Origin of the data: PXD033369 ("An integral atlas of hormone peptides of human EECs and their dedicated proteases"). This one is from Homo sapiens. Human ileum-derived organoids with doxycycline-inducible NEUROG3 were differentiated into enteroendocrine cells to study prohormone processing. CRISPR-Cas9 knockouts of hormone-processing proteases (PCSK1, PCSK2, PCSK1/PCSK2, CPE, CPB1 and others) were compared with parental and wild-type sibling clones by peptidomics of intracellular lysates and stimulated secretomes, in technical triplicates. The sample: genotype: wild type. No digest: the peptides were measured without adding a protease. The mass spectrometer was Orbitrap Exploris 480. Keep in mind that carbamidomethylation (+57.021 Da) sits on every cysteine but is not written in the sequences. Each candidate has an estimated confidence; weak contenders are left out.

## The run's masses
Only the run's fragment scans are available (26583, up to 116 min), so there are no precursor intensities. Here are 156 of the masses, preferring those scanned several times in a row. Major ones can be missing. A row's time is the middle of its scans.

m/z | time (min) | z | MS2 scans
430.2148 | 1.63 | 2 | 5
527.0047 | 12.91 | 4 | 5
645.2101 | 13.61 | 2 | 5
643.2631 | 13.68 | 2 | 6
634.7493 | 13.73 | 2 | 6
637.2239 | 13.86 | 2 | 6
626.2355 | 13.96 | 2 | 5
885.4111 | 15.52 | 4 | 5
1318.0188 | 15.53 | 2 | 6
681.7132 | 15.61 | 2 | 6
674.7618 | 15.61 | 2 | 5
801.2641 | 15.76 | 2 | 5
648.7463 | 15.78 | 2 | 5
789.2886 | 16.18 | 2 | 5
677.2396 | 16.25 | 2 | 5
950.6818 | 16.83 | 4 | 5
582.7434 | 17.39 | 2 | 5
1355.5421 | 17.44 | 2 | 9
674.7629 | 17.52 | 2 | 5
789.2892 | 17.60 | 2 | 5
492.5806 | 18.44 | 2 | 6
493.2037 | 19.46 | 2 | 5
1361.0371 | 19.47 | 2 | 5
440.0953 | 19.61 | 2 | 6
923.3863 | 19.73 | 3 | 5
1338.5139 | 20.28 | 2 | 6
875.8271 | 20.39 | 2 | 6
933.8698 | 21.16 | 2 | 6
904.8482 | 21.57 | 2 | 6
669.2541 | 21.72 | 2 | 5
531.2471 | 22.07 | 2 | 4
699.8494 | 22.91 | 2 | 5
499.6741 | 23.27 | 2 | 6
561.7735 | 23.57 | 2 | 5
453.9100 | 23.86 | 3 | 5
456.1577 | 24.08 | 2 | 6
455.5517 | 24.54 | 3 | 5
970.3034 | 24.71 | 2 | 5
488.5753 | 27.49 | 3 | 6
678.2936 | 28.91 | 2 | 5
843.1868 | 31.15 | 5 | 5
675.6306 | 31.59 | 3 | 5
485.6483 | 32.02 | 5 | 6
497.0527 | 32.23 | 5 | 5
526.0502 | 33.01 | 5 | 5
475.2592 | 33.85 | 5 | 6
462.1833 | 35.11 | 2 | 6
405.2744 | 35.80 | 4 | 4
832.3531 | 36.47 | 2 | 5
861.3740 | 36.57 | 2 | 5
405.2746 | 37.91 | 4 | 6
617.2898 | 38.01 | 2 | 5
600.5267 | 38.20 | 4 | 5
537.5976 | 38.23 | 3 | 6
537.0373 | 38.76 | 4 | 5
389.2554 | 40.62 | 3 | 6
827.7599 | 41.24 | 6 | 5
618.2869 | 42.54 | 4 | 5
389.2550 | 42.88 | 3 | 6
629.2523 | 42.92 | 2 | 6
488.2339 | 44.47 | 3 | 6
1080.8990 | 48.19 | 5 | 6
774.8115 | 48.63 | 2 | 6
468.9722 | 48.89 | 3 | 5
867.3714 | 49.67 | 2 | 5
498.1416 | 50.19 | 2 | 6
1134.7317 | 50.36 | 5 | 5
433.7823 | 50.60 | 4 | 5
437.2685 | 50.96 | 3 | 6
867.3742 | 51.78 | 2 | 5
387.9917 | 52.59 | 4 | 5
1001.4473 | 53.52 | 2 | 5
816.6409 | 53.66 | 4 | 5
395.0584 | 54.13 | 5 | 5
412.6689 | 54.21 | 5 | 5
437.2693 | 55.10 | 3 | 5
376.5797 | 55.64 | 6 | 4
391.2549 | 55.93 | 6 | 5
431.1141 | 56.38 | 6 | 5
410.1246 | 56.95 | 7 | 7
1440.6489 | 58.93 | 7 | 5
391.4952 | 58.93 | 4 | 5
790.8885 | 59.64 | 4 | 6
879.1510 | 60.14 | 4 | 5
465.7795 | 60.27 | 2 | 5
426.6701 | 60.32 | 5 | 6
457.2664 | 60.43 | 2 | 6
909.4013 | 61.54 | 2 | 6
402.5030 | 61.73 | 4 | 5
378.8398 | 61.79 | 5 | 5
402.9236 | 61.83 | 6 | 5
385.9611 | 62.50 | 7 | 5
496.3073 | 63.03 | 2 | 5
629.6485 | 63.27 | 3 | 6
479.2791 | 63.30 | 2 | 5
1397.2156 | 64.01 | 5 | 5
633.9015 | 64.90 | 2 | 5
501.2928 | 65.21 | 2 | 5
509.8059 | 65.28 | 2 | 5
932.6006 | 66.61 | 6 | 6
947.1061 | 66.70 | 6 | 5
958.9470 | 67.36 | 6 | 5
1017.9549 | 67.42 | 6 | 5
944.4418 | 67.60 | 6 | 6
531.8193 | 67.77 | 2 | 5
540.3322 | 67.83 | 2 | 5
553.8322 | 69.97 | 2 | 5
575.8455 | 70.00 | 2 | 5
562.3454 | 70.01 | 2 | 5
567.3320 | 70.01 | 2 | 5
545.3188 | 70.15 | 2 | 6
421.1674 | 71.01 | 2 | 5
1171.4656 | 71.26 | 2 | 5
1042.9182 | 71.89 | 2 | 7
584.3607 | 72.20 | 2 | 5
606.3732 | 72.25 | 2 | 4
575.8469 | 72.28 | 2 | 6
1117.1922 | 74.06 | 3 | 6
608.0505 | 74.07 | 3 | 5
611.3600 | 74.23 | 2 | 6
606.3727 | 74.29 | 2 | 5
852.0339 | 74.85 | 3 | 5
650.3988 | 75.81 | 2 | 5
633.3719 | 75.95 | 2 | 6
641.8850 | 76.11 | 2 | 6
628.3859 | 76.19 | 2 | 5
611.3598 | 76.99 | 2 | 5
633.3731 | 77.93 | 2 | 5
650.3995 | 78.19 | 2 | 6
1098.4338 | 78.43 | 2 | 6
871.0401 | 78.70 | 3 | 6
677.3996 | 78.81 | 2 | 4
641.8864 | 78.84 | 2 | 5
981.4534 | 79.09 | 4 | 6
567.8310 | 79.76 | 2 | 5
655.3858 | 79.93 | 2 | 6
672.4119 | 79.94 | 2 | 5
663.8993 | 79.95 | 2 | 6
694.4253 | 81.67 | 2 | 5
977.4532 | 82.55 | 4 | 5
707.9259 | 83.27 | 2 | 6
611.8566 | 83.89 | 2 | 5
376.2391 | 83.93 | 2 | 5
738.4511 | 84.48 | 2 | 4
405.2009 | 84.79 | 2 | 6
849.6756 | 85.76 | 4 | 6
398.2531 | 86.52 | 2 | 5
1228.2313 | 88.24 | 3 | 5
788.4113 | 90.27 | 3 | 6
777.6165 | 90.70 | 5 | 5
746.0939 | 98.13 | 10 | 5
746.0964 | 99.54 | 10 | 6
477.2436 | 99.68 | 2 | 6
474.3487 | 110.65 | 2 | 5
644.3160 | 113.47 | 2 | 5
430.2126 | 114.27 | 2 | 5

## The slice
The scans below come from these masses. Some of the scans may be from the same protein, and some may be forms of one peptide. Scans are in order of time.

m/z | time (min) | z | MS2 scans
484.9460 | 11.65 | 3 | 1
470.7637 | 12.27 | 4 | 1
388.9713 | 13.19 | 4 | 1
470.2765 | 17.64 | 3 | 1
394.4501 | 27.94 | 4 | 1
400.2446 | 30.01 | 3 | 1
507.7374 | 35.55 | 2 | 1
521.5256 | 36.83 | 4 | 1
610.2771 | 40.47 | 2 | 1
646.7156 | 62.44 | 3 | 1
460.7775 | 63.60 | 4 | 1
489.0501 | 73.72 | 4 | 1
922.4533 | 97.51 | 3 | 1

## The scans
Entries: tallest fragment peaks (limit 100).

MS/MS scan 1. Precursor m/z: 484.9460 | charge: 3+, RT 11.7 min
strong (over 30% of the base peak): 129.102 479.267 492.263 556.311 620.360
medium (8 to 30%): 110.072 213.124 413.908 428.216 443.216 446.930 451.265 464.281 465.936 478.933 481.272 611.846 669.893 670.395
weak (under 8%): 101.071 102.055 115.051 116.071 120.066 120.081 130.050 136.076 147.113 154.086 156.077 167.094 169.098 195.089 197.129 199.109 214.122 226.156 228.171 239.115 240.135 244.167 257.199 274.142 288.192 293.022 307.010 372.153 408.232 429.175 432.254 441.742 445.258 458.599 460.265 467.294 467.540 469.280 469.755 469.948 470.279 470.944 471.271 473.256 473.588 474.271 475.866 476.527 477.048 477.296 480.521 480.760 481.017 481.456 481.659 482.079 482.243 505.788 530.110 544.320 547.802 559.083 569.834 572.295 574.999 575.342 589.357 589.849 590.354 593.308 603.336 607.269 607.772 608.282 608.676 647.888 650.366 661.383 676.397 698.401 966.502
Fragment assignments:
620.360	y10^2
556.311	y9^2
492.263	y8^2
479.267	precursor-NH3^3
110.072	imm H
465.936	y12^3
413.908	y10^3
446.930	y11^3
670.395	y11^2 13C
669.893	y11^2
478.933	precursor-H2O^3
611.846	y10-NH3^2
115.051	b2
590.354	b10^2
102.055	y1-H2O
547.802	y9-NH3^2
593.308	y5
136.076	imm Y
120.066	y1
214.122	b3
274.142	y3
966.502	y8-NH3
661.383	y11-NH3^2
698.401	y12^2
ID: GGVKKPHRYRPGT (prob. 0.99)

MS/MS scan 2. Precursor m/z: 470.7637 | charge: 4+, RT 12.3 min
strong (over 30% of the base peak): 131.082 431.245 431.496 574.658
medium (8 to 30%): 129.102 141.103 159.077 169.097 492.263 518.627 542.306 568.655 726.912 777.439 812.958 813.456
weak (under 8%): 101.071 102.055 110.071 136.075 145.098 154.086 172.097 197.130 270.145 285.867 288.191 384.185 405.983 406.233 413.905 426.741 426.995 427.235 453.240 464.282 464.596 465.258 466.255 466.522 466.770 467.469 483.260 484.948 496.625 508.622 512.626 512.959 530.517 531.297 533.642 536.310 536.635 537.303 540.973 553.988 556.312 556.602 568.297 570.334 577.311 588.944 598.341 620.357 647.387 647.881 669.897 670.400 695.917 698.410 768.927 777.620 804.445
Against scan 1, this peptide measures about 427.21 Da heavier. Recurring here: that scan's y8^2, y9^2, y10^2, y10^3, y11^2 and y12^2.
Fragment assignments:
431.245	y16^4
431.496	y16^4 13C
574.658	y16^3
131.082	a2
777.439	y14^2
159.077	b2
542.306	y15^3
518.627	y14^3
726.912	y13^2
813.456	y15^2 13C
141.103	internal-AP-CO
812.958	y15^2
169.097	internal-AP
568.655	b16^3
492.263	y8^2
556.312	y9^2
620.357	y10^2
698.410	y12^2
110.071	imm H
484.948	y13^3
536.310	b15^3
270.145	internal-PAT
102.055	y1-H2O
466.255	precursor-H2O^4
768.927	y14-NH3^2
598.341	y17^3
413.905	y10^3
804.445	y15-NH3^2
670.400	y11^2 13C
483.260	y8-H2O^2
669.897	y11^2
136.075	imm Y
ID: SAPATGGVKKPHRYRPGT (prob. 0.99)

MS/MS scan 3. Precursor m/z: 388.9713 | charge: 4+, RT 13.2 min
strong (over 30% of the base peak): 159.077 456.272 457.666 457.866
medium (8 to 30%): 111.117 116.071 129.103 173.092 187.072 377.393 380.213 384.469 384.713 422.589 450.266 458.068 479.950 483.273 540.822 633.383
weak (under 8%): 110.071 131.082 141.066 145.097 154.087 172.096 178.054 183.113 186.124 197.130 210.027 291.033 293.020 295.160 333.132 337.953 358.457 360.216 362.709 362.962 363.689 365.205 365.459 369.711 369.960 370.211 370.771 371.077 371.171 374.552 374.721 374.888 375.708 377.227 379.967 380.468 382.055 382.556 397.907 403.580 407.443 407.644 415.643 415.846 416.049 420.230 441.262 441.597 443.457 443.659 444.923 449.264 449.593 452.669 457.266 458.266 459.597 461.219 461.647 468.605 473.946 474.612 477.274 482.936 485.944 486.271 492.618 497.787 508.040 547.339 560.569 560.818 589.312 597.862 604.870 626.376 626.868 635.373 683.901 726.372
Fragment assignments:
456.272	y12^3
159.077	a2
422.589	y11^3
479.950	y13^3
384.469	precursor-H2O^4
116.071	y1
187.072	b2
173.092	y2
540.822	y9^2
633.383	y11^2
384.713	precursor-NH3^4
110.071	imm H
420.230	y7^2
589.312	y5
186.124	internal-GK
363.689	y6^2
604.870	y10^2
295.160	y5^2
461.219	y4
403.580	y10^3
683.901	y12^2
726.372	y6
360.216	y13^4
ID: DATGKLKLHKCKGP (prob. 0.99)

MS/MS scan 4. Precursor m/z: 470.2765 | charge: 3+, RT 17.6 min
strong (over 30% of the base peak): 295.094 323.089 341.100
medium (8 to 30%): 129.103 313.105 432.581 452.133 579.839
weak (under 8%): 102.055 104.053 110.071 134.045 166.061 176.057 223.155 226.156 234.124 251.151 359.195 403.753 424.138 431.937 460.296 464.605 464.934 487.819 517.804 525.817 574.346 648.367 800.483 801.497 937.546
Fragment assignments:
432.581	y11^3
579.839	y10^2
525.817	b9^2
251.151	b2
359.195	y3
110.071	imm H
460.296	b8^2
648.367	y11^2
464.605	precursor-NH3^3
134.045	y1
574.346	b10^2
223.155	a2
104.053	imm M
403.753	b7^2
ID: IHAKRVTIMPKD (prob. 0.90)

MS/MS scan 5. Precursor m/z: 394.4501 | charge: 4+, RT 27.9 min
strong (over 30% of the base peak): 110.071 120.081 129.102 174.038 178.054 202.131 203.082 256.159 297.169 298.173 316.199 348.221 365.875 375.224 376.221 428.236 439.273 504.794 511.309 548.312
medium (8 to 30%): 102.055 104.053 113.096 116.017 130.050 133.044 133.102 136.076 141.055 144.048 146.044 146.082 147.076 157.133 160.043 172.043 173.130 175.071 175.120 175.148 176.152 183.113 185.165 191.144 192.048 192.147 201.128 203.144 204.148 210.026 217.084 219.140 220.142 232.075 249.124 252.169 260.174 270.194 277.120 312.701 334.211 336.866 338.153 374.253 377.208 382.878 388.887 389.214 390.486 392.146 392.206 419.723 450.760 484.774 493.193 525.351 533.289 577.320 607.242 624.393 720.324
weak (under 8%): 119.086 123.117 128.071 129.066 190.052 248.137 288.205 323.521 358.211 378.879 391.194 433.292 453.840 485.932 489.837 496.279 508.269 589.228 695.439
Fragment assignments:
428.236	y7^2
348.221	y6^2
120.081	imm F
256.159	y4^2
511.309	y4
110.071	imm H
175.120	y1
374.253	y3
419.723	y7-NH3^2
312.701	y5^2
102.055	imm E
277.120	b2
624.393	y5
484.774	y8^2
493.193	b4
133.044	imm C(cam)
249.124	a2
607.242	b5
392.146	b3
720.324	b6
533.289	y9-NH3^2
589.228	b5-H2O
695.439	y6
323.521	y8^3
ID: FEDTNLCAIHAKR (prob. 0.99)

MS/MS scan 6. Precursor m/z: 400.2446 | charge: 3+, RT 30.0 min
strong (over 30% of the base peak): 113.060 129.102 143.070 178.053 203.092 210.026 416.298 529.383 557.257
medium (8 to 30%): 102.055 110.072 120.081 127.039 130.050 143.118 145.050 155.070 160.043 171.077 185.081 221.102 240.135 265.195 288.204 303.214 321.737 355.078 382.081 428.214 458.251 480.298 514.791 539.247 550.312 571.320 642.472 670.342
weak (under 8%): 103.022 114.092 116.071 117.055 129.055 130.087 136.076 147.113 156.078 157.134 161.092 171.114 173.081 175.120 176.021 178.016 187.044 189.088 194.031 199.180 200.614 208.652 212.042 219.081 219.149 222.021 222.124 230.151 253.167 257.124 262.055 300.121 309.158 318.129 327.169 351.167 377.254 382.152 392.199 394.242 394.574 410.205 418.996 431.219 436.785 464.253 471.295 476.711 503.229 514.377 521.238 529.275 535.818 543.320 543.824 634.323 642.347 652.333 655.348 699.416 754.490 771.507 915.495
Fragment assignments:
529.383	y4
416.298	y3
129.102	y1-H2O
557.257	b5
642.472	y5
480.298	y8^2
240.135	b2
102.055	imm E
670.342	b6
265.195	y4^2
321.737	y5^2
428.214	b4
539.247	b5-H2O
303.214	y2
147.113	y1
394.574	precursor-H2O^3 13C
771.507	y6
394.242	precursor-H2O^3
410.205	b4-H2O
222.124	b2-H2O
652.333	b6-H2O
208.652	y3^2
642.347	a6
309.158	b3-H2O
436.785	y7^2
300.121	internal-STE-H2O
327.169	b3
130.087	y1-NH3
377.254	y6-H2O^2
754.490	y6-NH3
318.129	internal-STE
471.295	y8-H2O^2
ID: [Gln->pyro-Glu]-QKSTELLIRK (prob. 0.99)

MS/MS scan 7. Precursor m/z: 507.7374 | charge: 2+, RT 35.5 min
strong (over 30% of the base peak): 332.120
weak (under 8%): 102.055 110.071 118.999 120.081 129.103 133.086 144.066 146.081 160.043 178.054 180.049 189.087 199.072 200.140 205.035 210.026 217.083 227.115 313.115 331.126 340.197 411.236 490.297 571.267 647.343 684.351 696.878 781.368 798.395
Fragment assignments:
571.267	y5
227.115	y2
189.087	a2
798.395	y7
684.351	y6
217.083	b2
411.236	y4
199.072	b2-H2O
110.071	imm H
331.126	b3
781.368	y7-NH3
313.115	b3-H2O
340.197	y3
ID: DTNLCAIHA (prob. 0.99)

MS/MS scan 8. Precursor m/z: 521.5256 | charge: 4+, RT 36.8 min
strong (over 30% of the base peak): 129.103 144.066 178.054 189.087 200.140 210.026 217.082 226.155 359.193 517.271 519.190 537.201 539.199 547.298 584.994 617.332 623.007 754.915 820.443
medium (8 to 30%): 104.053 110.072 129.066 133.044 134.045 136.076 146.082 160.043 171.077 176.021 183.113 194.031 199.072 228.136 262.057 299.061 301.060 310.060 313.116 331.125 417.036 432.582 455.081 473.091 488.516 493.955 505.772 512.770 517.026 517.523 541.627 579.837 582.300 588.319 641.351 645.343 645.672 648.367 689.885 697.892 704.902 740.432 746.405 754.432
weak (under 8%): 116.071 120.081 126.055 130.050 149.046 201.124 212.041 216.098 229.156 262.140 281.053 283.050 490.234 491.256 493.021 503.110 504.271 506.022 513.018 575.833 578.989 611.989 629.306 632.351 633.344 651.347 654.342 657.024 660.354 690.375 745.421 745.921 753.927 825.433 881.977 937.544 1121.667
Relative to scan 4, the neutral mass is about 674.27 Da heavier. Shared peaks include scan 4's y1, y3, y10^2, y11^2 and y11^3.
Fragment assignments:
189.087	a2
623.007	y16^3
547.298	y14^3
584.994	y15^3
820.443	y14^2
217.082	b2
517.271	precursor-NH3^4
359.193	y3
740.432	y13^2
517.523	precursor-NH3^4 13C
493.955	y13^3
517.026	precursor-H2O^4
648.367	y11^2
199.072	b2-H2O
110.072	imm H
133.044	imm C(cam)
104.053	imm M
134.045	y1
331.125	b3
579.837	y10^2
313.116	b3-H2O
432.582	y11^3
490.234	y4
262.140	y2
ID: DTNLCAIHAKRVTIMPKD (prob. 0.99)

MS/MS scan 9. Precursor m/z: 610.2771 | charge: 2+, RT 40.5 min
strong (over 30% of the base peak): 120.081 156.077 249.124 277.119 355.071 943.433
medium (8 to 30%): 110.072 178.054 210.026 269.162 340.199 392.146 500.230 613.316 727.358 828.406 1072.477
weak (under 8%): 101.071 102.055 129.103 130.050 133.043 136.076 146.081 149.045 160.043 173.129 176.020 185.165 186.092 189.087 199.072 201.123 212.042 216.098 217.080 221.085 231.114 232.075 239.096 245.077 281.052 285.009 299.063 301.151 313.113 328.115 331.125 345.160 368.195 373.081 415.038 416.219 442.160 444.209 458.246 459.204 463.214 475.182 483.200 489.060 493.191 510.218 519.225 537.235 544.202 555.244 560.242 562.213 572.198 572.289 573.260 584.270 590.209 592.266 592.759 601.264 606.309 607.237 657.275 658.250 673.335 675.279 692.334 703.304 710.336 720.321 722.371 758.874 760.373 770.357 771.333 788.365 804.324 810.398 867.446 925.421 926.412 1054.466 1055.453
Compared with scan 5, this peptide measures about 355.23 Da lighter. Shared peaks include scan 5's b2, b3, b4, b5 and b6. Shifted by that mass: that scan's y4 to 156.077 (y1 here), y5 to 269.162 (y2 here), y6 to 340.199 (y3 here).
Fragment assignments:
120.081	imm F
249.124	a2
943.433	y8
156.077	y1
277.119	b2
500.230	y4
828.406	y7
727.358	y6
613.316	y5
1072.477	y9
392.146	b3
340.199	y3
269.162	y2
110.072	imm H
102.055	imm E
925.421	y8-H2O
926.412	y8-NH3
1054.466	y9-H2O
345.160	internal-LCA
493.191	b4
1055.453	y9-NH3
459.204	internal-NLCA
444.209	internal-DTNL
590.209	b5-NH3
331.125	internal-DTN
720.321	b6
245.077	internal-ED
463.214	y8-H2O^2
710.336	y6-NH3
133.043	imm C(cam)
216.098	internal-TN
475.182	b4-H2O
232.075	internal-CA
810.398	y7-H2O
607.237	b5
458.246	internal-LCAI
313.113	internal-DTN-H2O
ID: FEDTNLCAIH (prob. 0.99)

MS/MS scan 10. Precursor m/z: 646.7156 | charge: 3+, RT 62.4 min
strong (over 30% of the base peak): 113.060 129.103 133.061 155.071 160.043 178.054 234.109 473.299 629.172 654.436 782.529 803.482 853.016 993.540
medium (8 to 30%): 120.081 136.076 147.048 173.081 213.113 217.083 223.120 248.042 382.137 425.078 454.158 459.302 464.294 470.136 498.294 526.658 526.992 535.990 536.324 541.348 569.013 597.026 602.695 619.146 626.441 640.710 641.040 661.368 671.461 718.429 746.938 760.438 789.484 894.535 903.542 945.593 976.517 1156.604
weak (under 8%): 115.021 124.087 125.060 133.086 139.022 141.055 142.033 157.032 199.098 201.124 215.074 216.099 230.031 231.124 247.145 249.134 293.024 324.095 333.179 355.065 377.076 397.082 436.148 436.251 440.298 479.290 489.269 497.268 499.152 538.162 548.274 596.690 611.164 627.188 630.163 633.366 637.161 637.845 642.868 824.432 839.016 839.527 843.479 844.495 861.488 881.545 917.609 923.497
Fragment assignments:
133.061	y1
654.436	b6
853.016	b15^2
993.540	y9
473.299	b8^2
234.109	y2
782.529	b7
136.076	imm Y
464.294	b8-H2O^2
641.040	precursor-NH3^3
903.542	b16^2
541.348	b5
945.593	b8
894.535	b16-H2O^2
626.441	a6
1156.604	y10
217.083	y2-NH3
976.517	y9-NH3
640.710	precursor-H2O^3
216.099	y2-H2O
440.298	b4
844.495	b15-NH3^2
ID: RGILTLKYPIEHGIITN (prob. 0.90)

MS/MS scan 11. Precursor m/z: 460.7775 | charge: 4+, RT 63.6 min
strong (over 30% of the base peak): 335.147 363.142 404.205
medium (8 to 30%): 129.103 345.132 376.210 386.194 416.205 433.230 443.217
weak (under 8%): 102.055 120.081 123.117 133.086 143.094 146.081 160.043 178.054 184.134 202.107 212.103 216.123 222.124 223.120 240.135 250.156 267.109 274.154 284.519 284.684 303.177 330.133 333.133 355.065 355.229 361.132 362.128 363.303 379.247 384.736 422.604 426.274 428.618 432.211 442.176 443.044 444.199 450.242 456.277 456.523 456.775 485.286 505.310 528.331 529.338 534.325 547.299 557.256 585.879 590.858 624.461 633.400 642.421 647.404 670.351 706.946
Against scan 6, this peptide measures about 641.37 Da heavier. Recurring here: that scan's b2, b5 and b6. Moved by the same mass, divided by the ion's charge: scan 6's y3^2 to 529.338 (y8^2 here), y4^2 to 585.879 (y9^2 here), y5^2 to 642.421 (y10^2 here).
Fragment assignments:
585.879	y9^2
547.299	y4
642.421	y10^2
529.338	y8^2
274.154	y4^2
534.325	y13^3
706.946	y11^2
240.135	b2
557.256	b5
450.242	y3
456.523	precursor-NH3^4
456.775	precursor-NH3^4 13C
590.858	b10^2
102.055	imm E
505.310	y12^3
303.177	y2
120.081	imm F
647.404	b11^2
428.618	y10^3
456.277	precursor-H2O^4
222.124	b2-H2O
670.351	b6
ID: [Gln->pyro-Glu]-QKSTELLIRKLPFQR (prob. 0.99)

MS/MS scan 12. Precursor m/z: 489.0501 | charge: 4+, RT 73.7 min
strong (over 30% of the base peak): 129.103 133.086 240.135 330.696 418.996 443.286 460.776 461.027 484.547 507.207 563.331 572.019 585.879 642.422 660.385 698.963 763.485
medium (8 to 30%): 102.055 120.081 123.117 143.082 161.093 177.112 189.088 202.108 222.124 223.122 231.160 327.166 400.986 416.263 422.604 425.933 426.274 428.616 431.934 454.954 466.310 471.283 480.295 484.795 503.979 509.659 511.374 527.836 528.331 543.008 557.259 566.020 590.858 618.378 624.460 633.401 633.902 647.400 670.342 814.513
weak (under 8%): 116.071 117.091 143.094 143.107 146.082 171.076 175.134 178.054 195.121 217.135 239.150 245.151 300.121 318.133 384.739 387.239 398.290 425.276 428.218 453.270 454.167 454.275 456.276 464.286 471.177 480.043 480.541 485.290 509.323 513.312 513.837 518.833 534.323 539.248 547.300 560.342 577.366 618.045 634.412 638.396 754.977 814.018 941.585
Compared with scan 11, the neutral mass is about 113.09 Da heavier. Recurring here: scan 11's b2, b5, b6, b10^2 and b11^2. Shifted by that mass, divided by the ion's charge: that scan's y2 to 416.263 (y3 here), y3 to 563.331 (y4 here), y4 to 660.385 (y5 here), y4^2 to 330.696 (y5^2 here), y8^2 to 585.879 (y9^2 here).
Fragment assignments:
660.385	y5
572.019	y14^3
642.422	y10^2
330.696	y5^2
585.879	y9^2
240.135	b2
763.485	y12^2
698.963	y11^2
563.331	y4
484.547	precursor-H2O^4
416.263	y3
484.795	precursor-NH3^4
543.008	y13^3
647.400	b11^2
590.858	b10^2
557.259	b5
466.310	y11^3
102.055	imm E
670.342	b6
633.902	y10-NH3^2
511.374	internal-LIRK
189.088	internal-ST
428.616	y10^3
431.934	b11^3
222.124	b2-H2O
327.166	b3
161.093	internal-ST-CO
120.081	imm F
509.659	y12^3 13C
638.396	b11-H2O^2
464.286	b12^3
428.218	b4
509.323	y12^3
539.248	b5-H2O
171.076	internal-ST-H2O
300.121	internal-STE-H2O
754.977	y12-NH3^2
398.290	internal-IRK
387.239	y6^2
513.312	b13^3
318.133	internal-STE
577.366	y9-NH3^2
ID: [Gln->pyro-Glu]-QKSTELLIRKLPFQRL (prob. 0.99)

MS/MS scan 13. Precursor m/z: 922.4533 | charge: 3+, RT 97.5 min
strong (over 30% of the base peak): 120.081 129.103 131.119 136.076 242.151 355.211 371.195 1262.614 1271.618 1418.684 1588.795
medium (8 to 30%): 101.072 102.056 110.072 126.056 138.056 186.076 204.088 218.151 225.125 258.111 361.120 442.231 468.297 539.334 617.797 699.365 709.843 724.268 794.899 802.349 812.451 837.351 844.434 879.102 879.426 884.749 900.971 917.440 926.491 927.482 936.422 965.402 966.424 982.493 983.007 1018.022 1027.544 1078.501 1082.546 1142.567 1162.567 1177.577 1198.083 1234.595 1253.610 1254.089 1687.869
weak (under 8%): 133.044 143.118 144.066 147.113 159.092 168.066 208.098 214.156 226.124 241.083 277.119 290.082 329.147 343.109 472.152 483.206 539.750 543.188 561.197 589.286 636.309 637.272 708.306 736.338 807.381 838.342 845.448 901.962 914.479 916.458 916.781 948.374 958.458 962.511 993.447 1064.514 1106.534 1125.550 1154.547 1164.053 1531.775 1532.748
Fragment assignments:
242.151	b2
1262.614	y22^2
120.081	imm F
1588.795	y14
1418.684	y12
129.103	y1-H2O
371.195	b3
355.211	y3
1271.618	y11
136.076	imm Y
225.125	b2-NH3
1142.567	y10
699.365	y6
1162.567	y20^2
965.402	b8
794.899	y14^2
1198.083	y21^2
1027.544	y9
1078.501	b9
102.056	imm E
110.072	imm H
926.491	y8
1234.595	b11
361.120	internal-EAC
218.151	y2
812.451	y7
982.493	y17^2
1253.610	y11-H2O
442.231	b4
1082.546	y19^2
844.434	y15^2
900.971	y16^2
802.349	b7
709.843	y12^2
539.334	y5
1018.022	y18^2
101.072	imm Q
1687.869	y15
1177.577	b10
258.111	internal-QE
468.297	y4
1254.089	y22-NH3^2
133.044	imm C(cam)
1531.775	y13
329.147	internal-QEA
916.781	precursor-NH3^3
214.156	a2
948.374	b8-NH3
916.458	precursor-H2O^3
147.113	y1
277.119	internal-FE
290.082	internal-CE
636.309	y11^2
343.109	internal-EAC-H2O
1125.550	y10-NH3
ID: LQEACEAYLVGLFEDTNLCAIHAK (prob. 0.99)

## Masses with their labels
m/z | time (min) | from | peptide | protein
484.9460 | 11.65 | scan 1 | GGVKKPHRYRPGT | H3C1 (or a close relative)
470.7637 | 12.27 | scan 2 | SAPATGGVKKPHRYRPGT | H3C1 (or a close relative)
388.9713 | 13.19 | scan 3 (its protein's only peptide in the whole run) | DATGKLKLHKCKGP | SULF2 (rests on one peptide)
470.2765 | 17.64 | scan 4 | IHAKRVTIMPKD | H3C1 (or a close relative)
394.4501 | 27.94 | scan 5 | FEDTNLCAIHAKR | H3C1 (or a close relative)
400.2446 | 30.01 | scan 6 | [Gln->pyro-Glu]-QKSTELLIRK | H3C1 (or a close relative)
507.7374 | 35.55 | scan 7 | DTNLCAIHA | H3C1 (or a close relative)
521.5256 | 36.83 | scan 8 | DTNLCAIHAKRVTIMPKD | H3C1 (or a close relative)
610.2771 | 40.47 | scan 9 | FEDTNLCAIH | H3C1 (or a close relative)
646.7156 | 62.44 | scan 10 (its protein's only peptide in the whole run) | RGILTLKYPIEHGIITN | ACTC1 (or a close relative) (rests on one peptide)
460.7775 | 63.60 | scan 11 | [Gln->pyro-Glu]-QKSTELLIRKLPFQR | H3C1 (or a close relative)
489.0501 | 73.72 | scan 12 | [Gln->pyro-Glu]-QKSTELLIRKLPFQRL | H3C1 (or a close relative)
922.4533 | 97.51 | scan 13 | LQEACEAYLVGLFEDTNLCAIHAK | H3C1

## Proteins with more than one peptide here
- Scans 1, 2, 4, 5, 6, 7, 8, 9, 11, 12 and 13: 11 peptides of Histone H3.1 (H3C1, P68431). These scans cover residues 29-46, 56-71 and 93-124 of its 136 residues. 10 of the peptides could also come from a close relative.